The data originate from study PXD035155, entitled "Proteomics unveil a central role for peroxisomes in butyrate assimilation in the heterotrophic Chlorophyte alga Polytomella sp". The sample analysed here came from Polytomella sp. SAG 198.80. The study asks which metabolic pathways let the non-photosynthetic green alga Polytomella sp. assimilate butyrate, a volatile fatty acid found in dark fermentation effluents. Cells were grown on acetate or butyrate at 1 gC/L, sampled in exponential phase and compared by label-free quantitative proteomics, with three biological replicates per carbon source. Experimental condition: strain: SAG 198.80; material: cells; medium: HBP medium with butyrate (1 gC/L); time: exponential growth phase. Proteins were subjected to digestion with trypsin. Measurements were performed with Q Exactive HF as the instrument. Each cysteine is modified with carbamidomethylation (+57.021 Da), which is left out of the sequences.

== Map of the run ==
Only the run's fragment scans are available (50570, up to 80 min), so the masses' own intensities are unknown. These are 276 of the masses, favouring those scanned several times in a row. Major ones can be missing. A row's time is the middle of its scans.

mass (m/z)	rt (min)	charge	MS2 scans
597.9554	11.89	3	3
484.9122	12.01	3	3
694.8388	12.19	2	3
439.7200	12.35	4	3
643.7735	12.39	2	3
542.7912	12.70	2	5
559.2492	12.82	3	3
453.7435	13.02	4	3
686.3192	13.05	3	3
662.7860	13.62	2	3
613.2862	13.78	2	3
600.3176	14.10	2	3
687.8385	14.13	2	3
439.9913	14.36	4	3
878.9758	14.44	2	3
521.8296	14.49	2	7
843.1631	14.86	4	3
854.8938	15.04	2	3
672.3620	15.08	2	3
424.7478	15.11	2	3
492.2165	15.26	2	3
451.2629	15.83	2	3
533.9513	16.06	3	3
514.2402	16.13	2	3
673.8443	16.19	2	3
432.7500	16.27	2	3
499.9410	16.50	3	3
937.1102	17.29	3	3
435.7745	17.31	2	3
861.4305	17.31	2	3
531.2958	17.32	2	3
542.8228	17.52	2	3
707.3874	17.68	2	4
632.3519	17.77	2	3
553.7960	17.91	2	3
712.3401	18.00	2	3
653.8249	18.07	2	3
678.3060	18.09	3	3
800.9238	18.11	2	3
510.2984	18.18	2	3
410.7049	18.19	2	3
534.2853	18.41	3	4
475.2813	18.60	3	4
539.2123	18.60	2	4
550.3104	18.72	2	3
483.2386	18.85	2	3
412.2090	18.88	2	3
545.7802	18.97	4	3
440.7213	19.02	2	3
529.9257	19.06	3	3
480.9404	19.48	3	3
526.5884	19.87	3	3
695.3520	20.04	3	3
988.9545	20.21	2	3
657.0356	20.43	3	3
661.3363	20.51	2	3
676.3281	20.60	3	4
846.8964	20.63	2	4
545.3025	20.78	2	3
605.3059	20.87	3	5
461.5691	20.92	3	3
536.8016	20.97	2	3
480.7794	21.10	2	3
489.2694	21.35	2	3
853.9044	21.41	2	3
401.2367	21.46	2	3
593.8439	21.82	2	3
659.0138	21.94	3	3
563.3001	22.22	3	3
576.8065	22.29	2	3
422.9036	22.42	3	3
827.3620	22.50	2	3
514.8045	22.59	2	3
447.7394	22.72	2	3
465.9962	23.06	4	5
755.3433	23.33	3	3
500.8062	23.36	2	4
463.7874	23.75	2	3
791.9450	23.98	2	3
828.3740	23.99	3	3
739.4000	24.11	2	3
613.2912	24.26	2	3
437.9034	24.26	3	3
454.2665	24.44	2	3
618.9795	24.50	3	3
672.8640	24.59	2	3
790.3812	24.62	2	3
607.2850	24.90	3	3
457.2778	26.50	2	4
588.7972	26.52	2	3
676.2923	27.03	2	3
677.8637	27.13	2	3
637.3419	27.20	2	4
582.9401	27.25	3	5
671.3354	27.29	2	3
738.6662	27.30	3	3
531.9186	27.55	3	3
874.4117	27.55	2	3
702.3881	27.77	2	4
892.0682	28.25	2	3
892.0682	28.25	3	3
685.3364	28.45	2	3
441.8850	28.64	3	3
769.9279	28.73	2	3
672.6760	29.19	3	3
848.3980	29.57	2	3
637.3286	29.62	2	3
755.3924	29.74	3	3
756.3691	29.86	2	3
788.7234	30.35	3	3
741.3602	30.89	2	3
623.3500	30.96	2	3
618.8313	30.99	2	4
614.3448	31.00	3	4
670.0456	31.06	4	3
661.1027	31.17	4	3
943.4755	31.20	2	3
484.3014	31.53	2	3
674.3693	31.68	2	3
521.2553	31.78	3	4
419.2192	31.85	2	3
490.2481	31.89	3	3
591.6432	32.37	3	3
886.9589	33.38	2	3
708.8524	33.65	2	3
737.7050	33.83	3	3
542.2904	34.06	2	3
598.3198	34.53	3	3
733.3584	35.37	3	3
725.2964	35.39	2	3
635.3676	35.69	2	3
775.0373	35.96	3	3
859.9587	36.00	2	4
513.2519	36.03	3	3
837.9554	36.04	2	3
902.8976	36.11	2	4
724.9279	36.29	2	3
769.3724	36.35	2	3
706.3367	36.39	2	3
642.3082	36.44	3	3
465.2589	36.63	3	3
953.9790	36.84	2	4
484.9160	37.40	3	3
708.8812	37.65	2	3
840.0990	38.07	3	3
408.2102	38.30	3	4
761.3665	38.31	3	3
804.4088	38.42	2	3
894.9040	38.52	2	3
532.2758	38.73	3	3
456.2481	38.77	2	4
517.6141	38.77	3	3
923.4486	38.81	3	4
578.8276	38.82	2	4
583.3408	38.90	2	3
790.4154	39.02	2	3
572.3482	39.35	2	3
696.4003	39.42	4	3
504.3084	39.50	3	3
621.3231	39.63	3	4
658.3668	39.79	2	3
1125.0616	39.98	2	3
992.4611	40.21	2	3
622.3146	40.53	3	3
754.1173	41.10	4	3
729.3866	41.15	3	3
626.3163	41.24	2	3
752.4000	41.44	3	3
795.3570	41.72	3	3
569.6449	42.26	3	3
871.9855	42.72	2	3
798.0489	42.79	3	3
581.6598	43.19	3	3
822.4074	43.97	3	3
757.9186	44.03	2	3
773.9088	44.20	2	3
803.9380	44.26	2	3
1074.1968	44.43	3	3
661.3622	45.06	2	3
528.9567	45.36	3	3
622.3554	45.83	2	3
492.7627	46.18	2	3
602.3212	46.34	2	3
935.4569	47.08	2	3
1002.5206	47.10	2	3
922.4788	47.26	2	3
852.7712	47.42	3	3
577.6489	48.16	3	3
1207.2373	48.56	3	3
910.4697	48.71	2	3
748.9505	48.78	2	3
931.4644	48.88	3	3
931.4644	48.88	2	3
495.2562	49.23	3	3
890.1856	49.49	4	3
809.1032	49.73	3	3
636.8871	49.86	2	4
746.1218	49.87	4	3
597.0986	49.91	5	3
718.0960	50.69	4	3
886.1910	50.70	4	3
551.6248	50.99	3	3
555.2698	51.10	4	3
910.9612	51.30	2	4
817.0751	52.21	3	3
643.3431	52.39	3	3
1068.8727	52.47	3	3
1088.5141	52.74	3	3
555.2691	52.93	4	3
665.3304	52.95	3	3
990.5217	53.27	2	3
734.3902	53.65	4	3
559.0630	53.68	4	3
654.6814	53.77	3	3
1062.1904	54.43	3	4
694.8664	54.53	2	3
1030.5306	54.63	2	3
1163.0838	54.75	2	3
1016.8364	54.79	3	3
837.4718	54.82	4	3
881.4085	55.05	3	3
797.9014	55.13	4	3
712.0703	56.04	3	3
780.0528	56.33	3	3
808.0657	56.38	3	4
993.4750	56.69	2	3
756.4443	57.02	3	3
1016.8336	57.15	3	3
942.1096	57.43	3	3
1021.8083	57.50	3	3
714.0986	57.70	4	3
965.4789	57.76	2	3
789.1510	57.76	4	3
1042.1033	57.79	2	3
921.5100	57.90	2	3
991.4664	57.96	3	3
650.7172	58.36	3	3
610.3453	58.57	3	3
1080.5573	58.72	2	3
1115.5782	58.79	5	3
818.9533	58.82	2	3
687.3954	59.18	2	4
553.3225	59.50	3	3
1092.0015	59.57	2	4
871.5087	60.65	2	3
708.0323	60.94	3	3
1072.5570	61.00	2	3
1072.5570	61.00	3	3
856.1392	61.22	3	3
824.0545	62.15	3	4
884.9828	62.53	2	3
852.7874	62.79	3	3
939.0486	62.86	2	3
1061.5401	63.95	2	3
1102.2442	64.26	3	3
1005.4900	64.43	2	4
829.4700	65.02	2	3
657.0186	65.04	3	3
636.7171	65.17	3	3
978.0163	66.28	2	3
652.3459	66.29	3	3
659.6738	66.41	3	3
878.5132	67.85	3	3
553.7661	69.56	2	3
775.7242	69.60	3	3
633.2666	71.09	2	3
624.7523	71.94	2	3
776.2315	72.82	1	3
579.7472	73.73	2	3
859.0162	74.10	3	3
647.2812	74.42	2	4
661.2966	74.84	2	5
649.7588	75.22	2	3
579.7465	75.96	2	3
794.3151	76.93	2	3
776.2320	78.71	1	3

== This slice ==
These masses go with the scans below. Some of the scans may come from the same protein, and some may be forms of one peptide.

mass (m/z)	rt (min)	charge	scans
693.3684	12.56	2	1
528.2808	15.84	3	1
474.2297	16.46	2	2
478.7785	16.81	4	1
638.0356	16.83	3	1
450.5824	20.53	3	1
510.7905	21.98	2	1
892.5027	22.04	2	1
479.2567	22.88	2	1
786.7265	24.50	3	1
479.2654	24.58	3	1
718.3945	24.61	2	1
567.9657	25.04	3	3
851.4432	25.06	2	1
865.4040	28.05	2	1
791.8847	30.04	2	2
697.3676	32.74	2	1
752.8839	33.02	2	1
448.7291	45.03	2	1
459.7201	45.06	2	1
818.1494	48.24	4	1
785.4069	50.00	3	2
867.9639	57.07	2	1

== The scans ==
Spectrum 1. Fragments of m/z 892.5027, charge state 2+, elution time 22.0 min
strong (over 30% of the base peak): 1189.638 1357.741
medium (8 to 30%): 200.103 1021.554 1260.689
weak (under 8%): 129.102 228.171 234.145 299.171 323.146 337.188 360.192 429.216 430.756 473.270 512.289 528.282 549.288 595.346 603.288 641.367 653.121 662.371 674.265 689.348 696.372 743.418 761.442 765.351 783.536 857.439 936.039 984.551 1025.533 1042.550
Annotation: 234.145 [y2], 549.288 [y5], 662.371 [y6], 761.442 [y7], 1021.554 [y9], 1189.638 [y11], 1260.689 [y12], 1357.741 [y13], 743.418 [y14^2+], 200.103 [b2], 299.171 [b3], 595.346 [b6], 430.756 [b9^2+], 512.289 [b10^2+], 129.102 [y1-H2O], 228.171 [VK internal], 337.188 [PAPA internal], 360.192 [PYV internal], 429.216 [PAPY internal], 528.282 [PAPYV internal], 641.367 [PAPYVL internal], 689.348 [PYVLTD internal]
Assignment: AQVKPAPAPYVLTDVSK
Confidence in the match: 99%

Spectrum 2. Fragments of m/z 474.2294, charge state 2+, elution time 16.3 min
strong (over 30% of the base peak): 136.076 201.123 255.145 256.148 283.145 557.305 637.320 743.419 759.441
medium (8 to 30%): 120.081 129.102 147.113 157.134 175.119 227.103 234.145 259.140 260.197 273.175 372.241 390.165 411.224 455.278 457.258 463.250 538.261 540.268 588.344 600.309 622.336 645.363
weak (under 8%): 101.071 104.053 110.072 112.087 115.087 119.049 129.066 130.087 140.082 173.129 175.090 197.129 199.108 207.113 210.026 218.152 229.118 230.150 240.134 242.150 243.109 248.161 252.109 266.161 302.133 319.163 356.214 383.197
Annotation: 147.113 [y1], 248.161 [y2], 411.224 [y3], 540.268 [y4], 637.320 [y5], 319.163 [y5^2+], 129.102 [y1-H2O], 130.087 [y1-NH3], 230.150 [y2-H2O], 283.145 [a2], 390.165 [PEY internal], 120.081 [imm F], 136.076 [imm Y]
Assignment: YFPEYTK
Confidence in the match: 98%

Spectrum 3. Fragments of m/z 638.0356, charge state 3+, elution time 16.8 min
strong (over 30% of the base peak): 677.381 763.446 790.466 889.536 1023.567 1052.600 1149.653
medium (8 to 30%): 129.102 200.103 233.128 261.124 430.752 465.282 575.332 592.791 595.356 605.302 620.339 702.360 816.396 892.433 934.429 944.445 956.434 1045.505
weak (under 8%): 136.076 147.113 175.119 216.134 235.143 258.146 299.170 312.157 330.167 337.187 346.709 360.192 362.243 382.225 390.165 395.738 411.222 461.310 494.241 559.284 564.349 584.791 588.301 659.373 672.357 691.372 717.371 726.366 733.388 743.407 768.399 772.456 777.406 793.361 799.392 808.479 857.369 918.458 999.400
Compared with scan 1, the neutral mass is about 128.09 Da heavier. Recurring here: that scan's b2, b3, b6 and b9^2+. Moved by the same mass: scan 1's y2 to 362.243 (y3 here), y5 to 677.381 (y6 here), y6 to 790.466 (y7 here), y7 to 889.536 (y8 here), y9 to 1149.653 (y10 here).
Annotation: 147.113 [y1], 362.243 [y3], 461.310 [y4], 677.381 [y6], 790.466 [y7], 395.738 [y7^2+], 889.536 [y8], 1052.600 [y9], 1149.653 [y10], 575.332 [y10^2+], 659.373 [y12^2+], 200.103 [b2], 299.170 [b3], 595.356 [b6], 346.709 [b7^2+], 763.446 [b8], 382.225 [b8^2+], 430.752 [b9^2+], 1023.567 [b10], 129.102 [y1-H2O], 772.456 [y7-H2O], 216.134 [SK internal], 233.128 [PY-CO internal], 261.124 [PY internal], 312.157 [LTD-H2O internal], 330.167 [LTD internal], 337.187 [PAPA internal], 360.192 [PYV internal], 136.076 [imm Y]
Assignment: AQVKPAPAPYVLTDVSKK
Confidence in the match: 99%

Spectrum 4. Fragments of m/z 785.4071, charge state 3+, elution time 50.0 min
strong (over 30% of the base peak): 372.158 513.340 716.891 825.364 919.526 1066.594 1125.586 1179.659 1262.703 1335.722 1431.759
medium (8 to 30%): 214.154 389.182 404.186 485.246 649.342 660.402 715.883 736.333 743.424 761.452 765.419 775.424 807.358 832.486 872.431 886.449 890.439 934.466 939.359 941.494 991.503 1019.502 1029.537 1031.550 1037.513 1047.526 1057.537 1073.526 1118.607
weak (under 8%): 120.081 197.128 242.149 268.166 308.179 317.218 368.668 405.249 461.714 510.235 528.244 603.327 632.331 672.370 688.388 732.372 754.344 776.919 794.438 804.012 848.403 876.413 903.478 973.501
Annotation: 794.438 [y8], 941.494 [y9], 1125.586 [y11], 1335.722 [y13], 716.891 [y14^2+], 765.419 [y15^2+], 754.344 [b9], 825.364 [b10], 736.333 [b9-H2O], 807.358 [b10-H2O], 405.249 [PPPL internal], 120.081 [imm F]
Assignment: PEAPSGGASAPPPLPSFSFAASALK
Confidence in the match: 90%

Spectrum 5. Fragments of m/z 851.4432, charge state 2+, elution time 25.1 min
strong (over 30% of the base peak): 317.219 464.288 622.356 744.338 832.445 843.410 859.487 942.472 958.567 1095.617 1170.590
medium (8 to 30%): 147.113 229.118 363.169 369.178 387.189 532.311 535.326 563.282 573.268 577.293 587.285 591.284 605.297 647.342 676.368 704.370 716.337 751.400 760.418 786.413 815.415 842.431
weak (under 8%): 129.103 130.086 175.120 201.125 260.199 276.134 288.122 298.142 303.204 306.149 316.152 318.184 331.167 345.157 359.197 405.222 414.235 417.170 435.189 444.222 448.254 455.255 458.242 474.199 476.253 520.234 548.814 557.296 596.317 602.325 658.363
Annotation: 147.113 [y1], 303.204 [y3], 532.311 [y5], 647.342 [y6], 760.418 [y7], 859.487 [y8], 958.567 [y9], 1095.617 [y10], 744.338 [b7], 843.410 [b8], 942.472 [b9], 1170.590 [b11], 129.103 [y1-H2O], 130.086 [y1-NH3], 414.235 [y4-NH3], 716.337 [a7], 842.431 [p-H2O^2+], 288.122 [TGE internal], 435.189 [GETF internal]
Assignment: ATGETFHVVLDTQGVK
Confidence in the match: 99%

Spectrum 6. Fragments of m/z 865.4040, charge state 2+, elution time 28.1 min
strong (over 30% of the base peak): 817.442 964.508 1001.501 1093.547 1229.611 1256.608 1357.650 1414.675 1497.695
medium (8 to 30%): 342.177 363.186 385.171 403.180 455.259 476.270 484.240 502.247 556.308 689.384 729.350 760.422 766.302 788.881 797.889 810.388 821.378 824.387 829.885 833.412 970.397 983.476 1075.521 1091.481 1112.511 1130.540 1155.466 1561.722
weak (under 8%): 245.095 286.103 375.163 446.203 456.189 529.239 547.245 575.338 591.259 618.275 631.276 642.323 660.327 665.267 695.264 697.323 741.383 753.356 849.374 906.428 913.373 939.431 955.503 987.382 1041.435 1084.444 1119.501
Annotation: 363.186 [y3], 476.270 [y4], 575.338 [y5], 689.384 [y6], 760.422 [y7], 817.442 [y8], 964.508 [y9], 1093.547 [y10], 1256.608 [y11], 1357.650 [y12], 1414.675 [y13], 1561.722 [y14], 829.885 [y15^2+], 766.302 [b7], 913.373 [b8], 970.397 [b9], 1041.435 [b10], 1155.466 [b11], 1075.521 [y10-H2O], 797.889 [y15-CH4SO^2+], 821.378 [y15-NH3^2+], 456.189 [b5-H2O], 849.374 [b8-CH4SO], 1091.481 [b11-CH4SO], 833.412 [p-CH4SO^2+], 245.095 [PM(ox) internal], 342.177 [GANV internal], 695.264 [PM(ox)GTYE internal]
Assignment: APM(ox)GTYEFGANVISEK
Confidence in the match: 99%

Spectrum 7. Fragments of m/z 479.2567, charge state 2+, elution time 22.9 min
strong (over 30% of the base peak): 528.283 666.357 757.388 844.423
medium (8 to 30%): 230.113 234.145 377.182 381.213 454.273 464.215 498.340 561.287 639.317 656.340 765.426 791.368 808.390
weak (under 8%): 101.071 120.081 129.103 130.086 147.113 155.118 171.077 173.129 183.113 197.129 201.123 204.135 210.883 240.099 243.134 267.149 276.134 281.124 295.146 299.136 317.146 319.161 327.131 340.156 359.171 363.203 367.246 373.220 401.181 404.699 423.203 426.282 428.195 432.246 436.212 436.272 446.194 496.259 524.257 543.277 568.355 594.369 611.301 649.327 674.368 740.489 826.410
Annotation: 147.113 [y1], 234.145 [y2], 381.213 [y3], 528.283 [y4], 656.340 [y5], 757.388 [y6], 844.423 [y7], 201.123 [b2], 129.103 [y1-H2O], 130.086 [y1-NH3], 363.203 [y3-H2O], 639.317 [y5-NH3], 826.410 [y7-H2O], 183.113 [b2-H2O], 173.129 [a2], 230.113 [TQ internal], 267.149 [FF-CO internal], 276.134 [QF internal], 295.146 [FF internal], 299.136 [STQ-H2O internal], 317.146 [STQ internal], 359.171 [TQF-H2O internal], 377.182 [TQF internal], 423.203 [QFF internal], 464.215 [STQF internal], 101.071 [imm Q], 120.081 [imm F]
Assignment: LSTQFFSK
Confidence in the match: 99%

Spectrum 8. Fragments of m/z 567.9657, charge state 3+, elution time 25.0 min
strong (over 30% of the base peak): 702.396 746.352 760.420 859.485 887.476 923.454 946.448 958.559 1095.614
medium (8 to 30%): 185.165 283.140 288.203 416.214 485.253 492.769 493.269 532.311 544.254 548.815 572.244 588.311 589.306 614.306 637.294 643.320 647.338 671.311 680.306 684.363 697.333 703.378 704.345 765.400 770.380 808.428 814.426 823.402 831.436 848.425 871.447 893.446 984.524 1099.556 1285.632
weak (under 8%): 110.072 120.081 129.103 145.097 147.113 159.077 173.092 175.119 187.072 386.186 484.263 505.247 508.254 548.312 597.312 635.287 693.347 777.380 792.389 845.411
The same neutral mass as scan 5, in a different charge state and at about the same time. Shared peaks include that scan's y1, y5, y6, y7, y8, y9 and y10.
Annotation: 147.113 [y1], 532.311 [y5], 647.338 [y6], 760.420 [y7], 859.485 [y8], 958.559 [y9], 1095.614 [y10], 548.312 [y10^2+], 765.400 [y14^2+], 173.092 [b2], 129.103 [y1-H2O], 145.097 [a2], 386.186 [TFH internal], 485.253 [TFHV internal], 110.072 [imm H], 120.081 [imm F], 548.815 [y10^2+ isotope]
Assignment: ATGETFHVVLDTQGVK
Confidence in the match: 99%

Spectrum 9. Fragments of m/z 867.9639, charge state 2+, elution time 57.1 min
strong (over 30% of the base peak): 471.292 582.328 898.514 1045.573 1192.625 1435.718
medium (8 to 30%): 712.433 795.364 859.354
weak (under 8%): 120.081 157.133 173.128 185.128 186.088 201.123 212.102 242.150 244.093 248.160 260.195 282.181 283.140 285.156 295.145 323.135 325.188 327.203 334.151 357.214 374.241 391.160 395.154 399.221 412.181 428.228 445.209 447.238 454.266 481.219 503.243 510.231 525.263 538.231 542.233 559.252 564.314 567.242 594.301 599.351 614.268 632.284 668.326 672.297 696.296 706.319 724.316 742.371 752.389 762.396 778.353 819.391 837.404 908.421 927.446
Annotation: 260.195 [y2], 374.241 [y3], 471.292 [y4], 599.351 [y5], 712.433 [y6], 898.514 [y7], 1045.573 [y8], 1435.718 [y12], 201.123 [b2], 357.214 [b4], 837.404 [b8], 454.266 [y4-NH3], 582.328 [y5-NH3], 282.181 [b3-H2O], 525.263 [b6-H2O], 819.391 [b8-H2O], 173.128 [a2], 212.102 [PN internal], 242.150 [LQ internal], 244.093 [GGE internal], 295.145 [FF internal], 325.188 [PNL internal], 391.160 [GGEF internal], 428.228 [WLQ internal], 447.238 [FWL internal], 481.219 [FFW internal], 120.081 [imm F]
Assignment: LSVGGEFFWLQPNLK
Confidence in the match: 99%

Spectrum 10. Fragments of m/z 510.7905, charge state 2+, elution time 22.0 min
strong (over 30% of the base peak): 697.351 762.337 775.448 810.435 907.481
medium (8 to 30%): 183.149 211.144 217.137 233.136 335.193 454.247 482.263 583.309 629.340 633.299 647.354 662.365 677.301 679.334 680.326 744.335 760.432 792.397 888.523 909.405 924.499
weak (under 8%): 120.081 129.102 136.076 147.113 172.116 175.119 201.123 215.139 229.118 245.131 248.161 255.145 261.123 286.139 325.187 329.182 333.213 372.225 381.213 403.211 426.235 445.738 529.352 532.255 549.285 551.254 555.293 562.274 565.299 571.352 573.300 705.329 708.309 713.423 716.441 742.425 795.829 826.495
Annotation: 147.113 [y1], 248.161 [y2], 335.193 [y3], 482.263 [y4], 583.309 [y5], 697.351 [y6], 810.435 [y7], 907.481 [y8], 454.247 [y8^2+], 211.144 [b2], 129.102 [y1-H2O], 565.299 [y5-H2O], 680.326 [y6-NH3], 445.738 [y8-NH3^2+], 183.149 [a2], 325.187 [PLN internal], 329.182 [LNT internal], 426.235 [PLNT internal], 573.300 [PLNTF internal], 120.081 [imm F]
Assignment: LPLNTFSTK
Confidence in the match: 99%

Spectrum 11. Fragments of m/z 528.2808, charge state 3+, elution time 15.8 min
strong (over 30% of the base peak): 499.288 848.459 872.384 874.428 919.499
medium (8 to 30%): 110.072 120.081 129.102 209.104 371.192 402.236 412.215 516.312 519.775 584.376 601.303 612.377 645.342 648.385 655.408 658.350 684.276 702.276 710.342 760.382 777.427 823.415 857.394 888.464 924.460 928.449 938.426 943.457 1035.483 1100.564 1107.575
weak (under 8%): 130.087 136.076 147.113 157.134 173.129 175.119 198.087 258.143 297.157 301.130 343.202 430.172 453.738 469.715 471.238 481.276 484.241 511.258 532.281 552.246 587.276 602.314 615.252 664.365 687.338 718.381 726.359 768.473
Annotation: 147.113 [y1], 402.236 [y4], 499.288 [y5], 612.377 [y6], 768.473 [y8], 301.130 [b2], 430.172 [b3], 615.252 [b5], 702.276 [b6], 872.384 [b8], 129.102 [y1-H2O], 130.087 [y1-NH3], 481.276 [y5-H2O], 684.276 [b6-H2O], 710.342 [b14-NH3^2+], 258.143 [SLG internal], 110.072 [imm H], 136.076 [imm Y]
Assignment: YHEGQSLGVIPPGTK
Confidence in the match: 99%
Likely also present: HAAEGLVGFR [z=2] - 175.119 [y1], 209.104 [b2], 648.385 [y6], 777.427 [y7], 848.459 [y8], 919.499 [y9]

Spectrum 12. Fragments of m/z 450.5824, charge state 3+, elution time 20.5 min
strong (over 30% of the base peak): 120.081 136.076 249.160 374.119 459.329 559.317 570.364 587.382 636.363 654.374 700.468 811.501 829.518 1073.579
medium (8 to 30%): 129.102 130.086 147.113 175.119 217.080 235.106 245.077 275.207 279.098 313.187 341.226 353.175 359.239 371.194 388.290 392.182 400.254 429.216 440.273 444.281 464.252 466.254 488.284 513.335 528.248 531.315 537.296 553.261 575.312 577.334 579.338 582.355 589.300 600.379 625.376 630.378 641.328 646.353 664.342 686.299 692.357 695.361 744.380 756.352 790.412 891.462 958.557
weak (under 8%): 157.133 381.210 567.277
Annotation: 147.113 [y1], 275.207 [y2], 388.290 [y3], 459.329 [y4], 587.382 [y5], 700.468 [y6], 829.518 [y7], 958.557 [y8], 1073.579 [y9], 537.296 [y9^2+], 392.182 [b3], 129.102 [y1-H2O], 130.086 [y1-NH3], 570.364 [y5-NH3], 811.501 [y7-H2O], 249.160 [a2], 217.080 [DE-CO internal], 245.077 [DE internal], 279.098 [YD internal], 313.187 [LQA internal], 371.194 [ELQ internal], 374.119 [DEE internal], 136.076 [imm Y]
Assignment: LYDEELQALKK
Confidence in the match: 99%

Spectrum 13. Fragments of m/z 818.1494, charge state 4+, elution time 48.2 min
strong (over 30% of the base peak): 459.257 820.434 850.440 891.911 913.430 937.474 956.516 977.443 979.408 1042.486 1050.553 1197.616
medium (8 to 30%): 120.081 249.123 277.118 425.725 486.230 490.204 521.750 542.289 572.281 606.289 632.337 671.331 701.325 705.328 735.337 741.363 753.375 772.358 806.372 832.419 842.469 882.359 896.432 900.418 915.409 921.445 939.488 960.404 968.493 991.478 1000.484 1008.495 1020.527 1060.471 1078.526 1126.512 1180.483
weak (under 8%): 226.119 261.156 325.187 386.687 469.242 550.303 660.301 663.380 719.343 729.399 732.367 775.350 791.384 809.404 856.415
Annotation: 261.156 [y3], 459.257 [y5], 606.289 [y6], 735.337 [y7], 806.372 [y8], 977.443 [y10], 277.118 [b2], 632.337 [b5], 729.399 [b6], 842.469 [b7], 956.516 [b8], 542.289 [y6-CH4SO], 671.331 [y7-CH4SO], 856.415 [y9-CH4SO], 960.404 [y10-NH3], 1060.471 [y11-CH4SO], 486.230 [b4-H2O], 939.488 [b8-NH3], 249.123 [a2], 325.187 [PLN internal], 120.081 [imm F]
Assignment: FELNKPLNPNFFLSHSLFM(ox)GNAEM(ox)PTGGK
Confidence in the match: 90%

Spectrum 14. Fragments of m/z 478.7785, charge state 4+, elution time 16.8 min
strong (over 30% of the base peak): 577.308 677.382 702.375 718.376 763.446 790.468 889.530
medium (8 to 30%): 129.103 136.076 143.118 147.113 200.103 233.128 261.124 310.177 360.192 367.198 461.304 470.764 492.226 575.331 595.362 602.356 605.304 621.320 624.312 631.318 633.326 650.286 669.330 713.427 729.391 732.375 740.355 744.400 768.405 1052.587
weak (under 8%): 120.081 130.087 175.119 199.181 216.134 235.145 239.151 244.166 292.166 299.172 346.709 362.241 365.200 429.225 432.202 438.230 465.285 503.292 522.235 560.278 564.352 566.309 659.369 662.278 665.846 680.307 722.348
The same neutral mass as scan 3, in a different charge state and at about the same time. The peaks in common include scan 3's y1, y3, y4, y6, y7, y8, y10^2+ and y12^2+.
Annotation: 147.113 [y1], 362.241 [y3], 461.304 [y4], 677.382 [y6], 790.468 [y7], 889.530 [y8], 575.331 [y10^2+], 659.369 [y12^2+], 200.103 [b2], 299.172 [b3], 595.362 [b6], 346.709 [b7^2+], 763.446 [b8], 129.103 [y1-H2O], 130.087 [y1-NH3], 360.192 [PYV internal], 136.076 [imm Y]
Assignment: AQVKPAPAPYVLTDVSKK
Confidence in the match: 99%

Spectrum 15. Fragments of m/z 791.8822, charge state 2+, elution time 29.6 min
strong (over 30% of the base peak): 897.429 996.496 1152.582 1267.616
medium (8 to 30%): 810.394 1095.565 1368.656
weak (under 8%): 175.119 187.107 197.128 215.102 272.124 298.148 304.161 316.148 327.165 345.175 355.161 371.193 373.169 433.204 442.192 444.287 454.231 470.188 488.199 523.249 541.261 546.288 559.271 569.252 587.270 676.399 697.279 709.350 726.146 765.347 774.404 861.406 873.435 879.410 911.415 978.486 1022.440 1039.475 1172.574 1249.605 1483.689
Annotation: 175.119 [y1], 304.161 [y2], 433.204 [y3], 546.288 [y4], 709.350 [y5], 810.394 [y6], 897.429 [y7], 996.496 [y8], 1095.565 [y9], 1152.582 [y10], 1267.616 [y11], 1368.656 [y12], 1483.689 [y13], 215.102 [b2], 316.148 [b3], 488.199 [b5], 587.270 [b6], 978.486 [y8-H2O], 1249.605 [y11-H2O], 470.188 [b5-H2O], 569.252 [b6-H2O], 187.107 [a2], 559.271 [a6], 272.124 [N(deam)GV internal], 371.193 [N(deam)GVV internal], 373.169 [TN(deam)GV internal]
Assignment: VDTN(deam)GVVSTYLEER
Confidence in the match: 99%

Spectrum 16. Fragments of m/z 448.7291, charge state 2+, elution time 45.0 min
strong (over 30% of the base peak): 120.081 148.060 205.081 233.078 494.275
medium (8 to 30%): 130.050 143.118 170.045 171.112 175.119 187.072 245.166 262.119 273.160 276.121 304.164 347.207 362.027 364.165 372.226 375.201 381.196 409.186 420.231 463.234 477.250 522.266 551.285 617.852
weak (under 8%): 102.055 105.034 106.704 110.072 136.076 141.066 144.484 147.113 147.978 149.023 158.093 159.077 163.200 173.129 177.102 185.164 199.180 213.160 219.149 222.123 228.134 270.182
Annotation: 148.060 [y1], 205.081 [y2], 276.121 [y3], 409.186 [b4], 522.266 [b5], 130.050 [y1-H2O], 187.072 [y2-H2O], 177.102 [a2], 494.275 [a5], 228.134 [VAG internal], 262.119 [GFG internal], 270.182 [GIV internal], 375.201 [GFGI internal], 102.055 [imm E], 120.081 [imm F]
Assignment: FGFGIVAGE
Confidence in the match: 98%

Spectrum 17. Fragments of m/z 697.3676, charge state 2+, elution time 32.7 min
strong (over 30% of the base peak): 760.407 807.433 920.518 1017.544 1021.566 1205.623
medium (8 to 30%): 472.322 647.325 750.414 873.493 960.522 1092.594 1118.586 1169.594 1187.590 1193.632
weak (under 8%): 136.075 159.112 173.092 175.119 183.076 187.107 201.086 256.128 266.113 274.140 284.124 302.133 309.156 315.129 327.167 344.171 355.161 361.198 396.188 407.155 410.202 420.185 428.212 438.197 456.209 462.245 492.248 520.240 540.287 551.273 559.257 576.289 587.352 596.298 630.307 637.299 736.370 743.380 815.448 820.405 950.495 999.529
Annotation: 175.119 [y1], 472.322 [y4], 587.352 [y5], 750.414 [y6], 807.433 [y7], 920.518 [y8], 1021.566 [y9], 1092.594 [y10], 201.086 [b2], 302.133 [b3], 183.076 [b2-H2O], 284.124 [b3-H2O], 355.161 [b4-H2O], 456.209 [b5-H2O], 173.092 [a2], 274.140 [a3], 407.155 [GYDA internal], 136.075 [imm Y]
Assignment: EATATIGYDAILR
Confidence in the match: 99%

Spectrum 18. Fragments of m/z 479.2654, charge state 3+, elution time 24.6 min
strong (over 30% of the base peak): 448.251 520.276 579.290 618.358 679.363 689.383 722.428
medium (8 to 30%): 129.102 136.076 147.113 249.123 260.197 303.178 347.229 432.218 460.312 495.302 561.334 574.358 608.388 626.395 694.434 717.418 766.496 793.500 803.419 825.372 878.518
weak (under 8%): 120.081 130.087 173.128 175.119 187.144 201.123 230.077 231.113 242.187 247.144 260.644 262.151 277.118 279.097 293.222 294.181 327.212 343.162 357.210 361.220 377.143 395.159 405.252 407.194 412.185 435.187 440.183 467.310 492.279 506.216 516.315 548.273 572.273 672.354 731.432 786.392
Annotation: 147.113 [y1], 260.197 [y2], 347.229 [y3], 460.312 [y4], 574.358 [y5], 689.383 [y6], 803.419 [y7], 242.187 [b2], 405.252 [b3], 520.276 [b4], 260.644 [b4^2+], 129.102 [y1-H2O], 130.087 [y1-NH3], 672.354 [y6-NH3], 786.392 [y7-NH3], 492.279 [a4], 343.162 [DLN internal], 407.194 [KYD internal], 136.076 [imm Y]
Assignment: IKYDLNDNLSLK
Confidence in the match: 99%

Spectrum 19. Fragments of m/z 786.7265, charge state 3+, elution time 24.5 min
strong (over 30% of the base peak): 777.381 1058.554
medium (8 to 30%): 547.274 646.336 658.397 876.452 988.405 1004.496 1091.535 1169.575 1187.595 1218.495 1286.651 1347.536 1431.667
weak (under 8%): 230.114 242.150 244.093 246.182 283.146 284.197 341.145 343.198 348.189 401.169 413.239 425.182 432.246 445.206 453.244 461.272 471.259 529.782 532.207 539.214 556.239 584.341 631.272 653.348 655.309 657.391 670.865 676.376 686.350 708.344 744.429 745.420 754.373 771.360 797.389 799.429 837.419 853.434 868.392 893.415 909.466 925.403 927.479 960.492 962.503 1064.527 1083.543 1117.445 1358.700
Annotation: 246.182 [y2], 432.246 [y4], 547.274 [y5], 646.336 [y6], 777.381 [y7], 876.452 [y8], 1004.496 [y9], 1091.535 [y10], 1431.667 [y13], 242.150 [b2], 343.198 [b3], 471.259 [b4], 584.341 [b5], 799.429 [b7], 927.479 [b8], 771.360 [y14-H2O^2+], 453.244 [b4-H2O], 909.466 [b8-H2O], 341.145 [QPD internal], 401.169 [VDAD internal], 556.239 [PDQSQ internal], 655.309 [PDQSQV internal]
Assignment: LQTQLSQQPDQSQVMVDADVK
Confidence in the match: 99%

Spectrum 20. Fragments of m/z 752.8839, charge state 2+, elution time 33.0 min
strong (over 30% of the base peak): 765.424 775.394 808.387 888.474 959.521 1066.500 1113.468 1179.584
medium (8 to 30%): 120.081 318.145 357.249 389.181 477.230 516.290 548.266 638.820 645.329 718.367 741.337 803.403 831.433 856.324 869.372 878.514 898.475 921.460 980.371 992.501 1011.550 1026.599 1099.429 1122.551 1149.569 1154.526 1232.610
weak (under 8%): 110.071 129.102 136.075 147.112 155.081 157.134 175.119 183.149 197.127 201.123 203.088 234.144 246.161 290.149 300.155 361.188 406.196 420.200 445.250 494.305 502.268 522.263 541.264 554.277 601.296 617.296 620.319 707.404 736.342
Annotation: 147.112 [y1], 234.144 [y2], 477.230 [y5], 548.266 [y6], 718.367 [y8], 775.394 [y9], 888.474 [y10], 959.521 [y11], 1179.584 [y13], 638.820 [y14^2+], 617.296 [b6], 129.102 [y1-H2O], 201.123 [a2], 318.145 [PGY internal], 389.181 [PGYA internal], 502.268 [PGYAI internal], 136.075 [imm Y]
Assignment: DLPGYAIGGLAGGESK
Confidence in the match: 99%

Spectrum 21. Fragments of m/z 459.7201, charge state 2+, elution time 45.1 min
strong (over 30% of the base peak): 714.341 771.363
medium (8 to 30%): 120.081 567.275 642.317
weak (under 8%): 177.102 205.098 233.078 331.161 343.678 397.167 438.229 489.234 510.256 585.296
Annotation: 397.167 [y4], 510.256 [y5], 567.275 [y6], 714.341 [y7], 771.363 [y8], 205.098 [b2], 177.102 [a2], 120.081 [imm F]
Assignment: FGFGIVAGE, carrying a sodium ion in place of a proton (+21.982 Da) at an undetermined site
Confidence in the match: 90%

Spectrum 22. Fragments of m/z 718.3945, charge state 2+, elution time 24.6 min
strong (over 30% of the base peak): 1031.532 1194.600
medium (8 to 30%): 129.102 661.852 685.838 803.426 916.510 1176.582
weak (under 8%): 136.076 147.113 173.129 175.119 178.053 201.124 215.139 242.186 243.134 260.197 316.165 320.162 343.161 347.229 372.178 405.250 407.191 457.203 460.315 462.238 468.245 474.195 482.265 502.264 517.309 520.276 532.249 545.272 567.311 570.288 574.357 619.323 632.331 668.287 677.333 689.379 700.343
The same neutral mass as scan 18, at another charge and at about the same time. Recurring here: scan 18's b4, y1, y2, y3, y4, y5, y6 and y7.
Annotation: 147.113 [y1], 260.197 [y2], 347.229 [y3], 460.315 [y4], 574.357 [y5], 689.379 [y6], 803.426 [y7], 916.510 [y8], 1031.532 [y9], 1194.600 [y10], 661.852 [y11^2+], 242.186 [b2], 405.250 [b3], 520.276 [b4], 1176.582 [b10], 129.102 [y1-H2O], 502.264 [b4-H2O], 173.129 [LS-CO internal], 201.124 [LS internal], 343.161 [DLN internal], 407.191 [KYD internal], 457.203 [LNDN internal], 136.076 [imm Y]
Assignment: IKYDLNDNLSLK
Confidence in the match: 99%

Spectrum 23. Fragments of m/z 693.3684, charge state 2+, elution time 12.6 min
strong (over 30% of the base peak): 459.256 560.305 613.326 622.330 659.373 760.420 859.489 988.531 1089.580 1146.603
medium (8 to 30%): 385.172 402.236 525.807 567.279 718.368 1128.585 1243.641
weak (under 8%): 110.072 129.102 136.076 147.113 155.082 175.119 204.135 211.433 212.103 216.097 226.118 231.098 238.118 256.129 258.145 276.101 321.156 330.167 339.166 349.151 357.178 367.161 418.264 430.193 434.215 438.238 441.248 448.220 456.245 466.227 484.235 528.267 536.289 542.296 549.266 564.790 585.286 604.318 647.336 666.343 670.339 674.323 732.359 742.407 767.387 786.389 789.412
Annotation: 147.113 [y1], 204.135 [y2], 402.236 [y4], 459.256 [y5], 560.305 [y6], 659.373 [y7], 760.420 [y8], 859.489 [y9], 988.531 [y10], 1089.580 [y11], 1146.603 [y12], 622.330 [y13^2+], 129.102 [y1-H2O], 441.248 [y5-H2O], 542.296 [y6-H2O], 742.407 [y8-H2O], 536.289 [y11-H2O^2+], 1128.585 [y12-H2O], 613.326 [y13-H2O^2+], 155.082 [PG internal], 226.118 [APG internal], 231.098 [TE internal], 238.118 [PGT-H2O internal], 256.129 [PGT internal], 258.145 [VTG internal], 330.167 [TEV internal], 357.178 [TGPT internal], 385.172 [PGTE internal], 585.286 [PGTEVT internal]
Assignment: AAPGTEVTVTGPTGK
Confidence in the match: 99%

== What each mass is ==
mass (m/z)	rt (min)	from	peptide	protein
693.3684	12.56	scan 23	AAPGTEVTVTGPTGK	ferredoxin--NADP(+) reductase (A0A7S0YNY5)
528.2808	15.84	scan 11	YHEGQSLGVIPPGTK	ferredoxin--NADP(+) reductase (A0A7S0YNY5)
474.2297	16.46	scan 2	YFPEYTK	Uncharacterized protein (A0A7S0VJV3)
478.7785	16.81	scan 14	AQVKPAPAPYVLTDVSKK	ferredoxin--NADP(+) reductase (A0A7S0YNY5)
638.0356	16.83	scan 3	AQVKPAPAPYVLTDVSKK	ferredoxin--NADP(+) reductase (A0A7S0YNY5)
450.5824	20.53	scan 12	LYDEELQALKK	ferredoxin--NADP(+) reductase (A0A7S0YNY5)
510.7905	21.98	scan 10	LPLNTFSTK	ferredoxin--NADP(+) reductase (A0A7S0YNY5)
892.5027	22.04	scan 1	AQVKPAPAPYVLTDVSK	ferredoxin--NADP(+) reductase (A0A7S0YNY5)
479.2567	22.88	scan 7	LSTQFFSK	Uncharacterized protein (A0A7S0VJV3)
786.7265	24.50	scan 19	LQTQLSQQPDQSQVMVDADVK	Mitochondrial import receptor subunit TOM40 (A0A7S0V429)
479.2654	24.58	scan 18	IKYDLNDNLSLK	Mitochondrial import receptor subunit TOM40 (A0A7S0V429)
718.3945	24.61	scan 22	IKYDLNDNLSLK	Mitochondrial import receptor subunit TOM40 (A0A7S0V429)
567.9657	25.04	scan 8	ATGETFHVVLDTQGVK	ferredoxin--NADP(+) reductase (A0A7S0YNY5)
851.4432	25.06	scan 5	ATGETFHVVLDTQGVK	ferredoxin--NADP(+) reductase (A0A7S0YNY5)
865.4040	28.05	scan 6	APM(ox)GTYEFGANVISEK	Mitochondrial import receptor subunit TOM40 (A0A7S0V429)
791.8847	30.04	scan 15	VDTN(deam)GVVSTYLEER	Mitochondrial import receptor subunit TOM40 (A0A7S0V429)
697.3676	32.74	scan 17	EATATIGYDAILR	Mitochondrial import receptor subunit TOM40 (A0A7S0V429)
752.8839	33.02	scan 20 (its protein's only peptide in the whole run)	DLPGYAIGGLAGGESK	tRNA-guanosine(34) queuine transglycosylase (A0A7S0Y7T7) (rests on one peptide)
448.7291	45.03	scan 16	FGFGIVAGE	Mitochondrial import receptor subunit TOM40 (A0A7S0V429)
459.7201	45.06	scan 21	FGFGIVAGE + a sodium ion in place of a proton (+21.982 Da) (site open)	Mitochondrial import receptor subunit TOM40 (A0A7S0V429)
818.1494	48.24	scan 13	FELNKPLNPNFFLSHSLFM(ox)GNAEM(ox)PTGGK	Mitochondrial import receptor subunit TOM40 (A0A7S0V429)
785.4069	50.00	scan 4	PEAPSGGASAPPPLPSFSFAASALK	Mitochondrial import receptor subunit TOM40 (A0A7S0V429)
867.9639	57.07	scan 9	LSVGGEFFWLQPNLK	Mitochondrial import receptor subunit TOM40 (A0A7S0V429)

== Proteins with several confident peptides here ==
- Scans 1, 3, 5, 8, 10, 11, 12, 14 and 23: 7 peptides of ferredoxin--NADP(+) reductase (PPAR00522_LOCUS18055, A0A7S0YNY5, Polytomella parva). These scans cover residues 27-44, 55-63, 81-111, 174-188 and 246-256 of its 348 residues.
- Scans 2 and 7: 2 peptides of Uncharacterized protein (PPAR00522_LOCUS21113, A0A7S0VJV3, Polytomella parva). These scans cover residues 36-43 and 110-116 of its 118 residues.
- Scans 4, 6, 9, 13, 15, 16, 17, 18, 19, 21 and 22: 9 peptides of Mitochondrial import receptor subunit TOM40 (PPAR00522_LOCUS12529, A0A7S0V429, Polytomella parva). These scans cover residues 2-26, 65-93, 98-113, 130-162, 190-204, 256-268, 276-289 and 311-319 of its 319 residues.